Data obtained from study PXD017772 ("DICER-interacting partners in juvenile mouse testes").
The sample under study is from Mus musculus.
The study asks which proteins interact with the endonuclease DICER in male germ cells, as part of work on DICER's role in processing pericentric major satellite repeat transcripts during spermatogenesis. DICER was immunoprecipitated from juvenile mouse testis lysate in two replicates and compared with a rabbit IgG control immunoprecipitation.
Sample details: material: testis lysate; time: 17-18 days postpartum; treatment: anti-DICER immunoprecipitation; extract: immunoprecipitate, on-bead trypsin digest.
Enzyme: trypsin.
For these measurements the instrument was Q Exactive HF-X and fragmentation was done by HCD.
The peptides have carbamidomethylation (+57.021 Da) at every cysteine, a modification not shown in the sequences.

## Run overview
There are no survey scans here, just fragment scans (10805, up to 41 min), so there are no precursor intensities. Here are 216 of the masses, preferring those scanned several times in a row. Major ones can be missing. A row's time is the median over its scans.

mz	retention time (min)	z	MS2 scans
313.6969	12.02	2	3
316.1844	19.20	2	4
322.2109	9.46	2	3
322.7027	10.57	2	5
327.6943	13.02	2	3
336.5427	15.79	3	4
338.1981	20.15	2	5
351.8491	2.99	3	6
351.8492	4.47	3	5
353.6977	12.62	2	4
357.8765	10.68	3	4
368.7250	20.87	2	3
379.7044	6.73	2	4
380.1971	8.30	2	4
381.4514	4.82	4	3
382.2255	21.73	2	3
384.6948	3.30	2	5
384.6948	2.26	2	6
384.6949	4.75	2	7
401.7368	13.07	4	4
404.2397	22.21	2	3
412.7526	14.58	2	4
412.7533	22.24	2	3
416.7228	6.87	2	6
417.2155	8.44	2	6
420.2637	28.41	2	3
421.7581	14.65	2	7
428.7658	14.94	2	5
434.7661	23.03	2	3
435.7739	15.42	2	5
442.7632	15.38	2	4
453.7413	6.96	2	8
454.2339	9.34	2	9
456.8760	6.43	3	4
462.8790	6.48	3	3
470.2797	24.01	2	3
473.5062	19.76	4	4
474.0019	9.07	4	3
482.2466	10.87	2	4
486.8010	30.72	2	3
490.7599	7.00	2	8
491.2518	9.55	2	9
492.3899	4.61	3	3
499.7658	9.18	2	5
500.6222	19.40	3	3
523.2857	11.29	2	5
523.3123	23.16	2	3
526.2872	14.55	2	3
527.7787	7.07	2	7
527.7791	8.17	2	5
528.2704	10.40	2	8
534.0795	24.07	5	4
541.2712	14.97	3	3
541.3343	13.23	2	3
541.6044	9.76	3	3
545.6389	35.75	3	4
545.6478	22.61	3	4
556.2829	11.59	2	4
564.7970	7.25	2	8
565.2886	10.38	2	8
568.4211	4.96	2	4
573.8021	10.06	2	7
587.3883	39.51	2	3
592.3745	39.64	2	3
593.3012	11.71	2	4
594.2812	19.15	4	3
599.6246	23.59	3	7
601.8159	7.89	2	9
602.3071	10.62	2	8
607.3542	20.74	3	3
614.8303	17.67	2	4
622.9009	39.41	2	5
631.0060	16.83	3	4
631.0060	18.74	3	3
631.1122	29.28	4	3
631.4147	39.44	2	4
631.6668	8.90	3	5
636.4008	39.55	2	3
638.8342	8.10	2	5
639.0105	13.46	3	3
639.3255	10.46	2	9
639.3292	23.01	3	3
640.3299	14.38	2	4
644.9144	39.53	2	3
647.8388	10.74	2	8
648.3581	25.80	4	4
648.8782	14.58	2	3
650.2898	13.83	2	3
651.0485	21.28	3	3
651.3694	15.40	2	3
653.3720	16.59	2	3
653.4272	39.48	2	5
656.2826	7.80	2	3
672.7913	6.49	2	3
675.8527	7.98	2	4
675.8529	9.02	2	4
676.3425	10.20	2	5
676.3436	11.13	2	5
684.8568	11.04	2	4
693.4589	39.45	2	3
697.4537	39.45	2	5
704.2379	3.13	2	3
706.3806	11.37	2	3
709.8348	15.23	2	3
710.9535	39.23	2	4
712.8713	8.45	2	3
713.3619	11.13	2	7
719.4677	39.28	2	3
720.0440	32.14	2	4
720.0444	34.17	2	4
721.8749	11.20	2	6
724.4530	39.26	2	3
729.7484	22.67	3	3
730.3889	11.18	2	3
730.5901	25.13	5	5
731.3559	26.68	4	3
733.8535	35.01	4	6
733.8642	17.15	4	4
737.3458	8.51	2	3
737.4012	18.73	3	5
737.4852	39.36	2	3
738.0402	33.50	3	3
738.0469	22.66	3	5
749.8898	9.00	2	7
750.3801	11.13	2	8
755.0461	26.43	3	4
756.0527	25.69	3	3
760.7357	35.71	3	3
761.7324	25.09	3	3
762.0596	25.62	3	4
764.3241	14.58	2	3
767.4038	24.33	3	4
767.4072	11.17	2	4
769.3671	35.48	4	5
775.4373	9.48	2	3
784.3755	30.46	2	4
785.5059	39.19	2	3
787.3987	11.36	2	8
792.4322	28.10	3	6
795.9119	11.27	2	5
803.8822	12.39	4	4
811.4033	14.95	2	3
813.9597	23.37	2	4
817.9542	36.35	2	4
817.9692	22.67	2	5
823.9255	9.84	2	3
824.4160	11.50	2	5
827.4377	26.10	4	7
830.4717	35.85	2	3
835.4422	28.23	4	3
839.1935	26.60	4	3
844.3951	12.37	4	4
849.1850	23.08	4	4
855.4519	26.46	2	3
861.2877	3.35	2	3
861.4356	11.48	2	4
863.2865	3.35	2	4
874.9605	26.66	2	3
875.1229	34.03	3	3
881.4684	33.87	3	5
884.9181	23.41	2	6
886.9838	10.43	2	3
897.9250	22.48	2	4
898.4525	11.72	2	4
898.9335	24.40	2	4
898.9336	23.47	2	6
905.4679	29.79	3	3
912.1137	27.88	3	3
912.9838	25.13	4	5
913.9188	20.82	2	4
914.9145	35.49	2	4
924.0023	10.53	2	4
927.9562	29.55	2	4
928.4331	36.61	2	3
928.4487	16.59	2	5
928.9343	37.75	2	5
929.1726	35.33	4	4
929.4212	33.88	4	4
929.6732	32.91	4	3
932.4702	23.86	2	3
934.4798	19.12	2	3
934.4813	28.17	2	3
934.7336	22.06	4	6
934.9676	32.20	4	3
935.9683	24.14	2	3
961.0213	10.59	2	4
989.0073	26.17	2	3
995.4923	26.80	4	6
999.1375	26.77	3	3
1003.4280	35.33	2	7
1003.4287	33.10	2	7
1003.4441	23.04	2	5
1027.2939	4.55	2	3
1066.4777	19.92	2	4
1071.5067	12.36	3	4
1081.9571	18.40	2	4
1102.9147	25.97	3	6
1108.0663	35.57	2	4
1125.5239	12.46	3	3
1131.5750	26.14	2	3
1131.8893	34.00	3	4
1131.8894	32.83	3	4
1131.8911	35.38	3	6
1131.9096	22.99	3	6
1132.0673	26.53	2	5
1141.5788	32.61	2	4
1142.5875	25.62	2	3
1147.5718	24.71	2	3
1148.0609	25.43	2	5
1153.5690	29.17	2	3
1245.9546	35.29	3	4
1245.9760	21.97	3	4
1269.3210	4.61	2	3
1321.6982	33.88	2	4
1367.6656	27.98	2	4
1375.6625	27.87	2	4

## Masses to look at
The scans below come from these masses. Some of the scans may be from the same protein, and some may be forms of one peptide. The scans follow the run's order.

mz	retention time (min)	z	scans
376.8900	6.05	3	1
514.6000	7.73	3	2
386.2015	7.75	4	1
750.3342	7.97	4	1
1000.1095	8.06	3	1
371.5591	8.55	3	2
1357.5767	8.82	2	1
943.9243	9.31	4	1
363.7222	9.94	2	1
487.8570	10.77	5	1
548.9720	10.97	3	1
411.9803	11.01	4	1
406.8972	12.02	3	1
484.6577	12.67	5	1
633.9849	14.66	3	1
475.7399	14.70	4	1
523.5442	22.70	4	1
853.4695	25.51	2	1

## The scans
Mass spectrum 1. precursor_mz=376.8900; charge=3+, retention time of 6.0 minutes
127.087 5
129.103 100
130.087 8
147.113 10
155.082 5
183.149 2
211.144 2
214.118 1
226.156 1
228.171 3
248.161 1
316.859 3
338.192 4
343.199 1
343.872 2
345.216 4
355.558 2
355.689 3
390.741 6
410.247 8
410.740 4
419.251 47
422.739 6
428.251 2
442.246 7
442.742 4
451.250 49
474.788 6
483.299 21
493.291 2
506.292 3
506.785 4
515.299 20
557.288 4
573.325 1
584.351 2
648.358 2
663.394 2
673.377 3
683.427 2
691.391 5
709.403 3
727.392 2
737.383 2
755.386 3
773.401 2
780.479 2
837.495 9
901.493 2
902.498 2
Candidate: VKGPVRM(ox)PTK
Posterior probability: 0.99
Lower-ranked matches: -
Source protein: Small ribosomal subunit protein uS10 (Rps20, P60867)
Ion assignments: 129.103 = y1-18; 130.087 = y1-17; 147.113 = y1; 211.144 = b2-17; 228.171 = b2; 248.161 = y2; 345.216 = y3; 355.558 = precursor-64(3+); 390.741 = y7-64(2+); 419.251 = y8-64(2+); 422.739 = y7(2+); 428.251 = y4-64; 442.246 = y8-18(2+); 451.250 = y8(2+); 483.299 = y9-64(2+); 506.292 = y9-18(2+); 506.785 = y9-17(2+); 515.299 = y9(2+); 584.351 = y5-64; 780.479 = y7-64; 837.495 = y8-64; 901.493 = y8; 902.498 = y8 13C

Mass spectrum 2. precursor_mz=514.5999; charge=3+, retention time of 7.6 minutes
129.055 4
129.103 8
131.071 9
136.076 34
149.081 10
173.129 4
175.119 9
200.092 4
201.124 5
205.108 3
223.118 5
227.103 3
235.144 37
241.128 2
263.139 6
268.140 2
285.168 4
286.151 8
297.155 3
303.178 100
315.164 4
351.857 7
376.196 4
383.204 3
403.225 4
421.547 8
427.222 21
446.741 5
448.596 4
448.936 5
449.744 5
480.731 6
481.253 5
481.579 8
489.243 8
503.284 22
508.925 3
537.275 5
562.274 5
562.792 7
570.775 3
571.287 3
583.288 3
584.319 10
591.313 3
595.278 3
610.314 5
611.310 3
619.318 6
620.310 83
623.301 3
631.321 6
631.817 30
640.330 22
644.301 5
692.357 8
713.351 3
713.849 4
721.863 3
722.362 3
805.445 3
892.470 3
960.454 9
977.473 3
Candidate: VYPERPRPEDQR
Posterior probability: 0.99
Lower-ranked matches: -
Source protein: Homocysteine-responsive endoplasmic reticulum-resident ubiquitin-like domain member 1 protein (Herpud1, Q9JJK5)
Ion assignments: 136.076 = immonium Y; 175.119 = y1; 227.103 = int. PE; 235.144 = a2; 263.139 = b2; 285.168 = y2-18; 286.151 = y2-17; 303.178 = y2; 383.204 = int. PER; 427.222 = y10(3+); 449.744 = b7(2+); 481.579 = y11(3+); 508.925 = precursor-17(3+); 562.792 = b9(2+); 583.288 = y9-17(2+); 611.310 = b10-18(2+); 620.310 = b10(2+); 631.321 = y10-18(2+); 631.817 = y10-17(2+); 640.330 = y10(2+); 644.301 = y5; 713.351 = y11-17(2+); 713.849 = y11-17(2+) 13C; 721.863 = y11(2+); 722.362 = y11(2+) 13C

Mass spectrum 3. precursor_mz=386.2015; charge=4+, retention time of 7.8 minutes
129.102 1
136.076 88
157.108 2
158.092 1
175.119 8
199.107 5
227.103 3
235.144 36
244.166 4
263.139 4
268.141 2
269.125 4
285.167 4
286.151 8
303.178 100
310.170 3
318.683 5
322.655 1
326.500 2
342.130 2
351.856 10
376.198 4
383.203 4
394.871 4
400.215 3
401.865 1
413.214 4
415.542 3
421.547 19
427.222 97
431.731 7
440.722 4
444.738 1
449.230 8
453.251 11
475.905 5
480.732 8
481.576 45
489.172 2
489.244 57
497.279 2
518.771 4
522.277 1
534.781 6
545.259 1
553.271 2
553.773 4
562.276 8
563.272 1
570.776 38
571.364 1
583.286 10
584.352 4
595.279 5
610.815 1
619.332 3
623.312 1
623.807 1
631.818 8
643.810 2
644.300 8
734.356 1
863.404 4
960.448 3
Same neutral mass as scan 2, at another charge and at about the same time. The peaks in common include scan 2's b2, y1, y2, y5, y10(3+) and y11(3+).
Candidate: VYPERPRPEDQR
Posterior probability: 0.99
Lower-ranked matches: -
Source protein: Homocysteine-responsive endoplasmic reticulum-resident ubiquitin-like domain member 1 protein (Herpud1, Q9JJK5)
Ion assignments: 136.076 = immonium Y; 157.108 = y1-18; 158.092 = y1-17; 175.119 = y1; 199.107 = int. PE-28; 227.103 = int. PE; 235.144 = a2; 263.139 = b2; 285.167 = y2-18; 286.151 = y2-17; 303.178 = y2; 322.655 = y5(2+); 342.130 = int. PED; 351.856 = y8(3+); 383.203 = int. PER; 394.871 = y9(3+); 427.222 = y10(3+); 440.722 = y7-17(2+); 449.230 = y7(2+); 481.576 = y11(3+); 518.771 = y8-17(2+); 583.286 = y9-17(2+); 631.818 = y10-17(2+); 644.300 = y5

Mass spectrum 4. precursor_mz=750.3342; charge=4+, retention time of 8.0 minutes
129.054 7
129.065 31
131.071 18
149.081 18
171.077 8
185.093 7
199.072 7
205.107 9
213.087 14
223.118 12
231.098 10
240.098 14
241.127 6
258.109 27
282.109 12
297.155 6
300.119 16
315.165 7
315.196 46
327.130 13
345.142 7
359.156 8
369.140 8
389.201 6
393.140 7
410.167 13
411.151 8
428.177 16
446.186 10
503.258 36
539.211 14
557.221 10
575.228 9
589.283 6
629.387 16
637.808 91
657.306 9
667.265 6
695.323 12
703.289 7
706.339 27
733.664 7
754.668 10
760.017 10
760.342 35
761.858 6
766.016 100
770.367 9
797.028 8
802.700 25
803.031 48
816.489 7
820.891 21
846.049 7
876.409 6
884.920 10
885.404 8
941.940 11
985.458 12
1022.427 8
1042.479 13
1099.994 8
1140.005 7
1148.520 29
Candidate: GAESTEQPDNSNQTQHPGDSSSDGLRQR
Posterior probability: 0.99
Lower-ranked matches: -
Source protein: Homocysteine-responsive endoplasmic reticulum-resident ubiquitin-like domain member 1 protein (Herpud1, Q9JJK5)
Ion assignments: 129.065 = b2; 185.093 = int. PD-28; 213.087 = int. PD; 231.098 = int. TE; 240.098 = b3-18; 258.109 = b3; 315.196 = y5(2+); 327.130 = b4-18; 345.142 = b4; 359.156 = int. TEQ; 428.177 = b5-18; 446.186 = b5; 503.258 = y9(2+); 557.221 = b6-18; 575.228 = b6; 589.283 = y11(2+); 629.387 = y5; 637.808 = y12(2+); 657.306 = y18(3+); 695.323 = y19(3+); 703.289 = b7; 706.339 = y13(2+); 733.664 = y20(3+); 761.858 = y14-17(2+); 766.016 = y21(3+); 770.367 = y14(2+); 820.891 = y15(2+); 876.409 = y16-17(2+); 884.920 = y16(2+); 885.404 = y24(3+); 941.940 = y17(2+); 985.458 = y18(2+); 1042.479 = y19(2+); 1099.994 = y20(2+); 1140.005 = y21-17(2+); 1148.520 = y21(2+)

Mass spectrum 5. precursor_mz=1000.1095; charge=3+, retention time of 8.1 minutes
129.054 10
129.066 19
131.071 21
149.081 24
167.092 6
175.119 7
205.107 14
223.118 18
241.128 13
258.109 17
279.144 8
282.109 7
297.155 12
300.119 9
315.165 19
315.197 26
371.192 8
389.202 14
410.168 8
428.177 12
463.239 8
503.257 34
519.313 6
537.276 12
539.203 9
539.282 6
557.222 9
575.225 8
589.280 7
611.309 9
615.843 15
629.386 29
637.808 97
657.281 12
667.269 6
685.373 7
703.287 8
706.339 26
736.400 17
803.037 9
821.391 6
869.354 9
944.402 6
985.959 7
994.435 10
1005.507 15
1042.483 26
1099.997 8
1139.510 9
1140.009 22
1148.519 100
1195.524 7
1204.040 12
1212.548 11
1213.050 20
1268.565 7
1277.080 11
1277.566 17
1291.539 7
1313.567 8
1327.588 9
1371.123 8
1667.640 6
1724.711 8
The same neutral mass as scan 4, in a different charge state and at about the same time. Shared peaks include scan 4's y5(2+), y9(2+), y11(2+), y12(2+), y13(2+), y19(2+), y20(2+) and y21(2+).
Candidate: GAESTEQPDNSNQTQHPGDSSSDGLRQR
Posterior probability: 0.99
Lower-ranked matches: -
Source protein: Homocysteine-responsive endoplasmic reticulum-resident ubiquitin-like domain member 1 protein (Herpud1, Q9JJK5)
Ion assignments: 129.066 = b2; 175.119 = y1; 258.109 = b3; 315.197 = y5(2+); 428.177 = b5-18; 503.257 = y9(2+); 557.222 = b6-18; 575.225 = b6; 589.280 = y11(2+); 629.386 = y5; 637.808 = y12(2+); 703.287 = b7; 706.339 = y13(2+); 994.435 = precursor-17(3+); 1005.507 = y9; 1042.483 = y19(2+); 1099.997 = y20(2+); 1139.510 = y21-18(2+); 1140.009 = y21-17(2+); 1148.519 = y21(2+); 1204.040 = y22-17(2+); 1212.548 = y22(2+); 1213.050 = y22(2+) 13C; 1268.565 = y23-17(2+); 1277.080 = y23(2+); 1327.588 = y24(2+); 1371.123 = y25(2+); 1724.711 = b16

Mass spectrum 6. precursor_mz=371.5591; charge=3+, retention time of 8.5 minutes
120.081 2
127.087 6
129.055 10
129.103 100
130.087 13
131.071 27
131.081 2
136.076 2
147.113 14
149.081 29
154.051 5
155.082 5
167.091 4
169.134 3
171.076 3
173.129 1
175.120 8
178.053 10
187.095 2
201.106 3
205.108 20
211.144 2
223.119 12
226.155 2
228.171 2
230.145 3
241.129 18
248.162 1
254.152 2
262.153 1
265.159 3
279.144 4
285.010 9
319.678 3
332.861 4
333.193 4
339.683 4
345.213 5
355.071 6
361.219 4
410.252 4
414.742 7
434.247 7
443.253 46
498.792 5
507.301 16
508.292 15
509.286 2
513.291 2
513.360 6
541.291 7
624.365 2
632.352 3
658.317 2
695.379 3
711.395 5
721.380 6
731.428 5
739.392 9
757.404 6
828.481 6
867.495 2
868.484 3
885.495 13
Against scan 1, the neutral mass is about 15.99 Da lighter. Recurring here: scan 1's b2, y1, y2 and y3. Moved by the same mass, divided by the ion's charge: that scan's y7(2+) to 414.742, y8 to 885.495, y8(2+) to 443.253, y9(2+) to 507.301.
Candidate: VKGPVRMPTK
Posterior probability: 0.99
Lower-ranked matches: -
Source protein: Small ribosomal subunit protein uS10 (Rps20, P60867)
Ion assignments: 129.103 = y1-18; 130.087 = y1-17; 147.113 = y1; 211.144 = b2-17; 228.171 = b2; 248.162 = y2; 254.152 = int. GPV; 345.213 = y3; 410.252 = int. GPVR; 414.742 = y7(2+); 434.247 = y8-18(2+); 443.253 = y8(2+); 498.792 = y9-17(2+); 507.301 = y9(2+); 632.352 = y5; 731.428 = y6; 828.481 = y7; 867.495 = y8-18; 868.484 = y8-17; 885.495 = y8

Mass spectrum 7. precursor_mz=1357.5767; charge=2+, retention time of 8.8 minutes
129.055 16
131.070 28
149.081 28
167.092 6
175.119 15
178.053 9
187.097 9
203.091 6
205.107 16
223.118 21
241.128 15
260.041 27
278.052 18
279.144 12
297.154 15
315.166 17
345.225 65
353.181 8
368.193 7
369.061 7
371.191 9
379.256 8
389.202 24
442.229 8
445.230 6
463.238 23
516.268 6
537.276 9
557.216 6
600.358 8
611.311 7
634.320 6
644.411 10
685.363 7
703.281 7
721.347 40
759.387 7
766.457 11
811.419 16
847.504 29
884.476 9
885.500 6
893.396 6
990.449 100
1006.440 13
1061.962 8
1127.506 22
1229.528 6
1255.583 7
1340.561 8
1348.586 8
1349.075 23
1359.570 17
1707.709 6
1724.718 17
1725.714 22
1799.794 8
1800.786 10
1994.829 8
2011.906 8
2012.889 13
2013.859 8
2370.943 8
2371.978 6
Compared with scan 5, the neutral mass is about 284.17 Da lighter. The peaks in common include that scan's b16 and y1. Shifted by that mass, divided by the ion's charge: that scan's y5 to 345.225 (y3 here), y9 to 721.347 (y7 here), y21(2+) to 1006.440 (y19(2+) here).
Candidate: GAESTEQPDNSNQTQHPGDSSSDGLR
Posterior probability: 0.90
Lower-ranked matches: -
Source protein: Homocysteine-responsive endoplasmic reticulum-resident ubiquitin-like domain member 1 protein (Herpud1, Q9JJK5)
Ion assignments: 175.119 = y1; 345.225 = y3; 557.216 = b6-18; 634.320 = y6; 721.347 = y7; 893.396 = y9; 990.449 = y10; 1006.440 = y19(2+); 1061.962 = y20-17(2+); 1127.506 = y11; 1348.586 = precursor-18(2+); 1349.075 = precursor-17(2+); 1724.718 = b16; 1725.714 = b16 13C; 1799.794 = y17; 1800.786 = y17 13C; 1994.829 = y19-17

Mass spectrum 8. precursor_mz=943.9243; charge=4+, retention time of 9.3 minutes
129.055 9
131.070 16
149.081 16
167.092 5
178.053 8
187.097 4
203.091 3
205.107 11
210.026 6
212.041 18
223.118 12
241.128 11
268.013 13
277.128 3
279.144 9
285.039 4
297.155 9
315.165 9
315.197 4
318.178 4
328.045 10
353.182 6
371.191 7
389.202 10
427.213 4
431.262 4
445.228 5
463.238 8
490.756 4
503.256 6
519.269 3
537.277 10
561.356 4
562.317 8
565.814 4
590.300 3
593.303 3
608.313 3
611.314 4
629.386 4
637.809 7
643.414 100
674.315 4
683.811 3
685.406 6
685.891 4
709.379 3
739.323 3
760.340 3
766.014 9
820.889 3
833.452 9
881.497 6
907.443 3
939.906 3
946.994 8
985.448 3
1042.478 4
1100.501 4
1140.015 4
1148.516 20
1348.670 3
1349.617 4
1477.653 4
Relative to scan 4, this peptide measures about 774.36 Da heavier. Recurring here: scan 4's y5(2+), y9(2+), y12(2+), y15(2+), y18(2+), y19(2+), y21(2+) and y21(3+). Moved by the same mass: that scan's b7 to 1477.653 (b14 here).
Candidate: MPETSTKGAESTEQPDNSNQTQHPGDSSSDGLRQR
Posterior probability: 0.60
Lower-ranked matches: -
Source protein: Homocysteine-responsive endoplasmic reticulum-resident ubiquitin-like domain member 1 protein (Herpud1, Q9JJK5), if the peptide is right
Ion assignments: 315.197 = y5(2+); 503.256 = y9(2+); 629.386 = y5; 637.809 = y12(2+); 739.323 = b14(2+); 766.014 = y21(3+); 820.889 = y15(2+); 985.448 = y18(2+); 1042.478 = y19(2+); 1140.015 = y21-17(2+); 1148.516 = y21(2+); 1477.653 = b14

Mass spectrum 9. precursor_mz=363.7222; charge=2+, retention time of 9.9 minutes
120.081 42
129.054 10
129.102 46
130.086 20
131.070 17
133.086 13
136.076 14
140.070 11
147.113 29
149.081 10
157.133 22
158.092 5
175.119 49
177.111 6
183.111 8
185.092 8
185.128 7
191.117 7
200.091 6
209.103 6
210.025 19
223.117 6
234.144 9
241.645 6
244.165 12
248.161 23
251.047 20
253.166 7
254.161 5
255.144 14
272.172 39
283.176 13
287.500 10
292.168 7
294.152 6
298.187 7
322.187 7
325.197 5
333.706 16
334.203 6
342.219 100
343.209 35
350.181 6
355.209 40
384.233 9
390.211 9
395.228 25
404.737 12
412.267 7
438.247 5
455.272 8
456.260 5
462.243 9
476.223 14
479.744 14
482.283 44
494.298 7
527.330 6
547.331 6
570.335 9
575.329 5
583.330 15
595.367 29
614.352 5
Candidate: AGVRAPR
Posterior probability: 0.80
Lower-ranked matches: -
Source protein: Uncharacterized protein (Poli, Q8CF26), if the peptide is right
Ion assignments: 158.092 = y1-17; 175.119 = y1; 241.645 = y4-17(2+); 254.161 = y2-18; 255.144 = y2-17; 272.172 = y2; 325.197 = y3-18; 343.209 = y3; 355.209 = precursor-17(2+); 384.233 = b4; 438.247 = b5-17; 455.272 = b5; 482.283 = y4-17

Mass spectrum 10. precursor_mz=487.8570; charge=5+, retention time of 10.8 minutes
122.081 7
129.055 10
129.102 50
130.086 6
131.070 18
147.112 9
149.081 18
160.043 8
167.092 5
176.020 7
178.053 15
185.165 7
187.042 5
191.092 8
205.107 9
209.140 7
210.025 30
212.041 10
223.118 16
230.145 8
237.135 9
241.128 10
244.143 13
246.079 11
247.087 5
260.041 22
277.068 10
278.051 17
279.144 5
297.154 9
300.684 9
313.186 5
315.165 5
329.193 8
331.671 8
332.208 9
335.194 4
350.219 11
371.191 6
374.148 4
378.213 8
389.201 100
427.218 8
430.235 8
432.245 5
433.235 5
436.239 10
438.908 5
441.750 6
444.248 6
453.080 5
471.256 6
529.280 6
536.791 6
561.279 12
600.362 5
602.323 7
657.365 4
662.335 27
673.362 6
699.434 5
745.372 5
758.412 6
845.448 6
Candidate: HVLHLVCNVKNPSKM(ox)PETSTK
Posterior probability: 0.99
Lower-ranked matches: -
Source protein: Homocysteine-responsive endoplasmic reticulum-resident ubiquitin-like domain member 1 protein (Herpud1, Q9JJK5)
Ion assignments: 129.102 = y1-18; 130.086 = y1-17; 147.112 = y1; 209.140 = a2; 237.135 = b2; 244.143 = b4(2+); 300.684 = b5(2+); 313.186 = int. PSK; 331.671 = y6(2+); 332.208 = b3-18; 335.194 = y3; 350.219 = b3; 374.148 = int. VCN; 430.235 = b7(2+); 436.239 = y4; 438.908 = b11(3+); 471.256 = b12(3+); 529.280 = y10-64(2+); 536.791 = b9(2+); 561.279 = y10(2+); 600.362 = b5; 662.335 = y6; 699.434 = b6; 745.372 = y7-64

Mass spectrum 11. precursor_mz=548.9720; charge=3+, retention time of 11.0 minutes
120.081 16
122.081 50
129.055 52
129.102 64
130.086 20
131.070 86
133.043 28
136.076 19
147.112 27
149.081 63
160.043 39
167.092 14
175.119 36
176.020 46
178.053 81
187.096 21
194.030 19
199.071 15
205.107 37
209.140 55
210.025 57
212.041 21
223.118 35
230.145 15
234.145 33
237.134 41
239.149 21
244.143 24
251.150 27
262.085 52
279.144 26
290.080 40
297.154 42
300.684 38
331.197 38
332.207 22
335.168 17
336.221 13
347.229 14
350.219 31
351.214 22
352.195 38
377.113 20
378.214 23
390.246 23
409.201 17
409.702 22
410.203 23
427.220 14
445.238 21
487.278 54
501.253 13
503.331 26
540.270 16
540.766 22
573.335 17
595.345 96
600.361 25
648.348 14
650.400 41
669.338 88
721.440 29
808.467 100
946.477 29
Compared with scan 10, the neutral mass is about 790.35 Da lighter. Shared peaks include scan 10's b2, b3, b4(2+), b5, b5(2+) and y1.
Candidate: HVLHLVCNVKNPSK
Posterior probability: 0.99
Lower-ranked matches: -
Source protein: Homocysteine-responsive endoplasmic reticulum-resident ubiquitin-like domain member 1 protein (Herpud1, Q9JJK5)
Ion assignments: 129.102 = y1-18; 130.086 = y1-17; 133.043 = immonium C(cam); 147.112 = y1; 209.140 = a2; 234.145 = y2; 237.134 = b2; 244.143 = b4(2+); 300.684 = b5(2+); 331.197 = y3; 332.207 = b3-18; 350.219 = b3; 445.238 = y4; 487.278 = b4; 573.335 = y5; 600.361 = b5; 648.348 = y11(2+); 946.477 = y8
Probable second peptide in the scan: CESAFLSKR (2+), giving 175.119 = y1; 290.080 = b2; 377.113 = b3; 390.246 = y3; 503.331 = y4; 650.400 = y5; 721.440 = y6; 808.467 = y7

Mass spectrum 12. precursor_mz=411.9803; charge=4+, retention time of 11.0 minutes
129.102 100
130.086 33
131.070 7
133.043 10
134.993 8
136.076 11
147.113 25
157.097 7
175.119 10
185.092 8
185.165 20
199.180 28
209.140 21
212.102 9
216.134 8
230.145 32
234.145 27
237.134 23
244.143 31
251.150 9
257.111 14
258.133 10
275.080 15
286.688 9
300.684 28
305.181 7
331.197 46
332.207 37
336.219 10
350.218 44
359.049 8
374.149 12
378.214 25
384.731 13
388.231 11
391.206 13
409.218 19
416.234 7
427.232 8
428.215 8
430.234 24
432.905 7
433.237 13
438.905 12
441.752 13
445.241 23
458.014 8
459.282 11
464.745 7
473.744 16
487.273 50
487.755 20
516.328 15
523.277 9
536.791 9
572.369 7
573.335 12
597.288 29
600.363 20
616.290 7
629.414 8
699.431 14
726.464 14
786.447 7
Same neutral mass as scan 11, in a different charge state and at about the same time. The peaks in common include scan 11's b4(2+), b5, b5(2+), y1, y2, y3, y4 and y5.
Candidate: HVLHLVCNVKNPSK
Posterior probability: 0.99
Lower-ranked matches: -
Source protein: Homocysteine-responsive endoplasmic reticulum-resident ubiquitin-like domain member 1 protein (Herpud1, Q9JJK5)
Ion assignments: 129.102 = y1-18; 130.086 = y1-17; 133.043 = immonium C(cam); 147.113 = y1; 157.097 = y3-18(2+); 185.092 = int. PS; 209.140 = a2; 212.102 = int. NP; 216.134 = y2-18; 234.145 = y2; 237.134 = b2; 244.143 = b4(2+); 251.150 = int. LH; 275.080 = int. CN; 300.684 = b5(2+); 331.197 = y3; 332.207 = b3-18; 350.218 = b3; 374.149 = int. VCN; 427.232 = y4-18; 428.215 = y4-17; 430.234 = b7(2+); 438.905 = b11(3+); 445.241 = y4; 459.282 = a4; 473.744 = y8(2+); 487.273 = b4; 523.277 = y9(2+); 536.791 = b9(2+); 572.369 = a5; 573.335 = y5; 600.363 = b5; 699.431 = b6; 786.447 = y7
Probable second peptide in the scan: HGITPPLKNVR (3+), giving 175.119 = y1; 388.231 = y3; 409.218 = b4; 516.328 = y4; 629.414 = y5; 726.464 = y6

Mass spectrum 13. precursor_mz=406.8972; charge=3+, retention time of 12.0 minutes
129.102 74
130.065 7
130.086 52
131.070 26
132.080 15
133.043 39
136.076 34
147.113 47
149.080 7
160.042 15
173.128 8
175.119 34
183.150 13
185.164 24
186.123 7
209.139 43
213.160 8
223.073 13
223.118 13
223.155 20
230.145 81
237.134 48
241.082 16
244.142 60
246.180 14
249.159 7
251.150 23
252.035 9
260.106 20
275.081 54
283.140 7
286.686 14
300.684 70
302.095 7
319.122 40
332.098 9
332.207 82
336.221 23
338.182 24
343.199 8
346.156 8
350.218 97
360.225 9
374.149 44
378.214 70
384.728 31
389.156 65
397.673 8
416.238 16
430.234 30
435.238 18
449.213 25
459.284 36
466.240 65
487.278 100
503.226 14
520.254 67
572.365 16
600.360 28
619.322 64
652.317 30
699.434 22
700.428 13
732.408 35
Relative to scan 12, this peptide measures about 426.22 Da lighter. Shared peaks include scan 12's b3, b4, b4(2+), b5, b5(2+), b6, b7(2+) and y1. Moved by the same mass: that scan's y7 to 360.225 (y3 here).
Candidate: HVLHLVCNVK
Posterior probability: 0.99
Lower-ranked matches: -
Source protein: Homocysteine-responsive endoplasmic reticulum-resident ubiquitin-like domain member 1 protein (Herpud1, Q9JJK5)
Ion assignments: 129.102 = y1-18; 130.086 = y1-17; 133.043 = immonium C(cam); 147.113 = y1; 185.164 = int. VL-28; 209.139 = a2; 213.160 = int. VL; 223.155 = int. LH-28; 237.134 = b2; 244.142 = b4(2+); 246.180 = y2; 251.150 = int. LH; 260.106 = int. VC; 275.081 = int. CN; 300.684 = b5(2+); 332.207 = b3-18; 343.199 = y3-17; 350.218 = b3; 360.225 = y3; 374.149 = int. VCN; 430.234 = b7(2+); 435.238 = y7(2+); 459.284 = a4; 487.278 = b4; 503.226 = y4-17; 520.254 = y4; 572.365 = a5; 600.360 = b5; 619.322 = y5; 699.434 = b6; 732.408 = y6

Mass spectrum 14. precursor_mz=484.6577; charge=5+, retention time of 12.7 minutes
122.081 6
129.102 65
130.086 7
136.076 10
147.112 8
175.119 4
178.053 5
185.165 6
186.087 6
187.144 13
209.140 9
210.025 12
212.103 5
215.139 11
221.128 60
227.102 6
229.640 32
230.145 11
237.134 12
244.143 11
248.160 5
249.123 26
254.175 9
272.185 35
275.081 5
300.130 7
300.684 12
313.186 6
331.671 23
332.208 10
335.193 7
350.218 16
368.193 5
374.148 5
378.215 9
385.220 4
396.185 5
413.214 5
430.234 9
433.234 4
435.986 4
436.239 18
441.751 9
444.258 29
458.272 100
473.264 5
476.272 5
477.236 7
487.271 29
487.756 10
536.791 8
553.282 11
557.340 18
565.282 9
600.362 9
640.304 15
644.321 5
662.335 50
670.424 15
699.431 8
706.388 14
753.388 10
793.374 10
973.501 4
Against scan 10, this peptide measures about 16.00 Da lighter. Recurring here: that scan's b6, b7(2+), b9(2+), y1, y3, y4, y6 and y6(2+). Moved by the same mass, divided by the ion's charge: that scan's y10(2+) to 553.282.
Candidate: HVLHLVCNVKNPSKMPETSTK
Posterior probability: 0.99
Lower-ranked matches: -
Source protein: Homocysteine-responsive endoplasmic reticulum-resident ubiquitin-like domain member 1 protein (Herpud1, Q9JJK5)
Ion assignments: 129.102 = y1-18; 130.086 = y1-17; 147.112 = y1; 209.140 = a2; 237.134 = b2; 244.143 = b4(2+); 248.160 = y2; 300.684 = b5(2+); 313.186 = int. PSK; 331.671 = y6(2+); 332.208 = b3-18; 335.193 = y3; 350.218 = b3; 374.148 = int. VCN; 430.234 = b7(2+); 436.239 = y4; 536.791 = b9(2+); 553.282 = y10(2+); 565.282 = y5; 600.362 = b5; 644.321 = y6-18; 662.335 = y6; 699.431 = b6; 706.388 = b12(2+); 793.374 = y7; 973.501 = b8

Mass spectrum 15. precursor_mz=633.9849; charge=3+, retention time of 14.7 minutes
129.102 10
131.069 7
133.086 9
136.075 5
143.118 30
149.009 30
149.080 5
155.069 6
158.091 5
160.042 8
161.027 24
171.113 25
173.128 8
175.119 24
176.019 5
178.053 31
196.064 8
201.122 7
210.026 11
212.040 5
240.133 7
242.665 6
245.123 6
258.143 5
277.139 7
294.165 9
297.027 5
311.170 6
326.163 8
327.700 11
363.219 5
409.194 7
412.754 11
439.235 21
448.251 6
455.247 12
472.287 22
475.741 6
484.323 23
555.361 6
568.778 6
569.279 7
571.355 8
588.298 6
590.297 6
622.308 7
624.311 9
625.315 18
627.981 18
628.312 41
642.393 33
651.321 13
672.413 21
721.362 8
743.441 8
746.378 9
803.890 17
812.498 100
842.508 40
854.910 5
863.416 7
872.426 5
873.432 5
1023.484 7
Candidate: HRDLELSGDRSWSVSR
Posterior probability: 0.99
Lower-ranked matches: -
Source protein: Homocysteine-responsive endoplasmic reticulum-resident ubiquitin-like domain member 1 protein (Herpud1, Q9JJK5)
Ion assignments: 158.091 = y1-17; 175.119 = y1; 240.133 = int. LSG-18; 245.123 = y2-17; 258.143 = int. LSG; 277.139 = b2-17; 294.165 = b2; 326.163 = b5(2+); 409.194 = b3; 439.235 = y7(2+); 448.251 = y4; 568.778 = y10(2+); 569.279 = y10(2+) 13C; 588.298 = y15(3+); 590.297 = b10(2+); 625.315 = y11(2+); 627.981 = precursor-18(3+); 628.312 = precursor-17(3+); 651.321 = b5; 721.362 = y6; 746.378 = y13(2+); 803.890 = y14(2+); 854.910 = b15-17(2+); 863.416 = b15(2+); 873.432 = y15-17(2+); 1023.484 = b9

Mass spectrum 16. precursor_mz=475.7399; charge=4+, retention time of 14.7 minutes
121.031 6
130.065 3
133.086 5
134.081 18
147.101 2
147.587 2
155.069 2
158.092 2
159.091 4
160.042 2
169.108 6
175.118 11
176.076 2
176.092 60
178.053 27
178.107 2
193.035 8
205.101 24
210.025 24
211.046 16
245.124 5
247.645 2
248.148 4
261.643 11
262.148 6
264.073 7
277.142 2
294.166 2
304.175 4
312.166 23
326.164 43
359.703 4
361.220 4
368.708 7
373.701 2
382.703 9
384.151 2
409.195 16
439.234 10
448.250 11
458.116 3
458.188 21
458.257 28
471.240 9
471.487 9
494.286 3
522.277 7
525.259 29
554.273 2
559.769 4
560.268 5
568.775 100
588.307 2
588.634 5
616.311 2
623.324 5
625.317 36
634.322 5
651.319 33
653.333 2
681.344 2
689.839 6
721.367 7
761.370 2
The same neutral mass as scan 15, in a different charge state and at about the same time. The peaks in common include that scan's b5, b5(2+), y1, y4, y6, y7(2+), y10(2+) and y11(2+).
Candidate: HRDLELSGDRSWSVSR
Posterior probability: 0.99
Lower-ranked matches: -
Source protein: Homocysteine-responsive endoplasmic reticulum-resident ubiquitin-like domain member 1 protein (Herpud1, Q9JJK5)
Ion assignments: 147.587 = b2(2+); 158.092 = y1-17; 159.091 = immonium W; 175.118 = y1; 205.101 = b3(2+); 245.124 = y2-17; 261.643 = b4(2+); 262.148 = y2; 277.142 = b2-17; 294.166 = b2; 326.164 = b5(2+); 361.220 = y3; 373.701 = b6-18(2+); 382.703 = b6(2+); 409.195 = b3; 439.234 = y7(2+); 448.250 = y4; 471.240 = precursor-18(4+); 471.487 = precursor-17(4+); 494.286 = a4; 522.277 = b4; 525.259 = y9(2+); 559.769 = y10-18(2+); 560.268 = y10-17(2+); 568.775 = y10(2+); 623.324 = a5; 625.317 = y11(2+); 651.319 = b5; 689.839 = y12(2+); 721.367 = y6; 761.370 = b13-18(2+)

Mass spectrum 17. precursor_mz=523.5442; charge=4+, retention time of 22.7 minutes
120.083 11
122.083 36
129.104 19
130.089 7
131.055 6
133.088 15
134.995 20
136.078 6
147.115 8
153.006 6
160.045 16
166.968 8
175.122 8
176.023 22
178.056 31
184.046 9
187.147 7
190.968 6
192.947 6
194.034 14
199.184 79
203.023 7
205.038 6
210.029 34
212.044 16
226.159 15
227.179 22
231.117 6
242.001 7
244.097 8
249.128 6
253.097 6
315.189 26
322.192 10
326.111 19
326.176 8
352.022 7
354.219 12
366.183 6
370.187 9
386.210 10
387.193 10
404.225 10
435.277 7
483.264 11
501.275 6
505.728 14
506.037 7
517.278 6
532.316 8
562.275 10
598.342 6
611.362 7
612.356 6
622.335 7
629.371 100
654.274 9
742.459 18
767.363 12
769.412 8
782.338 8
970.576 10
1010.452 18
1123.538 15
Candidate: LLLDHQCLQDLLPKQEK
Posterior probability: 0.90
Lower-ranked matches: -
Source protein: Homocysteine-responsive endoplasmic reticulum-resident ubiquitin-like domain member 1 protein (Herpud1, Q9JJK5)
Ion assignments: 129.104 = y1-18; 130.089 = y1-17; 147.115 = y1; 199.184 = a2; 227.179 = b2; 315.189 = y5(2+); 354.219 = int. PKQ; 366.183 = int. LDH; 386.210 = y3-18; 387.193 = y3-17; 483.264 = int. PKQE; 532.316 = y4; 611.362 = y5-18; 622.335 = y15(3+); 629.371 = y5; 742.459 = y6; 970.576 = y8

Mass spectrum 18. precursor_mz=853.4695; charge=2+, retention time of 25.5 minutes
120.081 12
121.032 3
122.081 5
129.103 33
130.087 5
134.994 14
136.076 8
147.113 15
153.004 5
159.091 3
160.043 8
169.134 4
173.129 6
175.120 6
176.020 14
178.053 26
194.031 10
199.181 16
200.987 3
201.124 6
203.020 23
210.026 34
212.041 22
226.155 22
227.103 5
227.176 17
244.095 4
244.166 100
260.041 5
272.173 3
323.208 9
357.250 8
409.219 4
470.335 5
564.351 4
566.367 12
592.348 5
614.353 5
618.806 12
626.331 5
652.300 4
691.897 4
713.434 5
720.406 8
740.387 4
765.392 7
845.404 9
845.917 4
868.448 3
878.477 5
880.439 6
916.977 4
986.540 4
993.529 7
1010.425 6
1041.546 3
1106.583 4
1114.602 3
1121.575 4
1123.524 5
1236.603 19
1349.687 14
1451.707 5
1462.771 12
Candidate: LLLDHQCLQDLLPK
Posterior probability: 0.99
Lower-ranked matches: -
Source protein: Homocysteine-responsive endoplasmic reticulum-resident ubiquitin-like domain member 1 protein (Herpud1, Q9JJK5)
Ion assignments: 129.103 = y1-18; 130.087 = y1-17; 147.113 = y1; 199.181 = a2; 226.155 = y2-18; 227.176 = b2; 244.095 = int. QD; 244.166 = y2; 357.250 = y3; 470.335 = y4; 564.351 = a5; 592.348 = b5; 618.806 = b10(2+); 626.331 = y10(2+); 720.406 = b6; 740.387 = y12(2+); 880.439 = b7; 986.540 = y8; 993.529 = b8; 1114.602 = y9; 1121.575 = b9; 1236.603 = b10; 1349.687 = b11; 1462.771 = b12

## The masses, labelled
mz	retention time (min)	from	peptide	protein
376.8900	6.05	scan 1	VKGPVRM(ox)PTK	Rps20
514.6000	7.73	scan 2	VYPERPRPEDQR	Herpud1
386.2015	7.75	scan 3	VYPERPRPEDQR	Herpud1
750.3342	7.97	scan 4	GAESTEQPDNSNQTQHPGDSSSDGLRQR	Herpud1
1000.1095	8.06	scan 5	GAESTEQPDNSNQTQHPGDSSSDGLRQR	Herpud1
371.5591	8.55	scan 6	VKGPVRMPTK	Rps20
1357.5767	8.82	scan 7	GAESTEQPDNSNQTQHPGDSSSDGLR	Herpud1
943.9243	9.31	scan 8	MPETSTKGAESTEQPDNSNQTQHPGDSSSDGLRQR (uncertain)	Herpud1, if the peptide is right
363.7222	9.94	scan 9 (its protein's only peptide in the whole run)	AGVRAPR (uncertain)	Poli, if the peptide is right (rests on one peptide)
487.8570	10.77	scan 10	HVLHLVCNVKNPSKM(ox)PETSTK	Herpud1
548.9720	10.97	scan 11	HVLHLVCNVKNPSK	Herpud1
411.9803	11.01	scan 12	HVLHLVCNVKNPSK	Herpud1
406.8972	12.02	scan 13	HVLHLVCNVK	Herpud1
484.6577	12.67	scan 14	HVLHLVCNVKNPSKMPETSTK	Herpud1
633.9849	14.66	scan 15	HRDLELSGDRSWSVSR	Herpud1
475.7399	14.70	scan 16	HRDLELSGDRSWSVSR	Herpud1
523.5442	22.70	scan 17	LLLDHQCLQDLLPKQEK	Herpud1
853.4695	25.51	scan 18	LLLDHQCLQDLLPK	Herpud1

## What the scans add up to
- Scans 2, 3, 4, 5, 7, 10, 11, 12, 13, 14, 15, 16, 17 and 18: 9 peptides of Homocysteine-responsive endoplasmic reticulum-resident ubiquitin-like domain member 1 protein (Herpud1, Q9JJK5). These scans cover residues 21-36, 44-55, 62-78 and 80-128 of its 391 residues. Scan 8 may belong here too.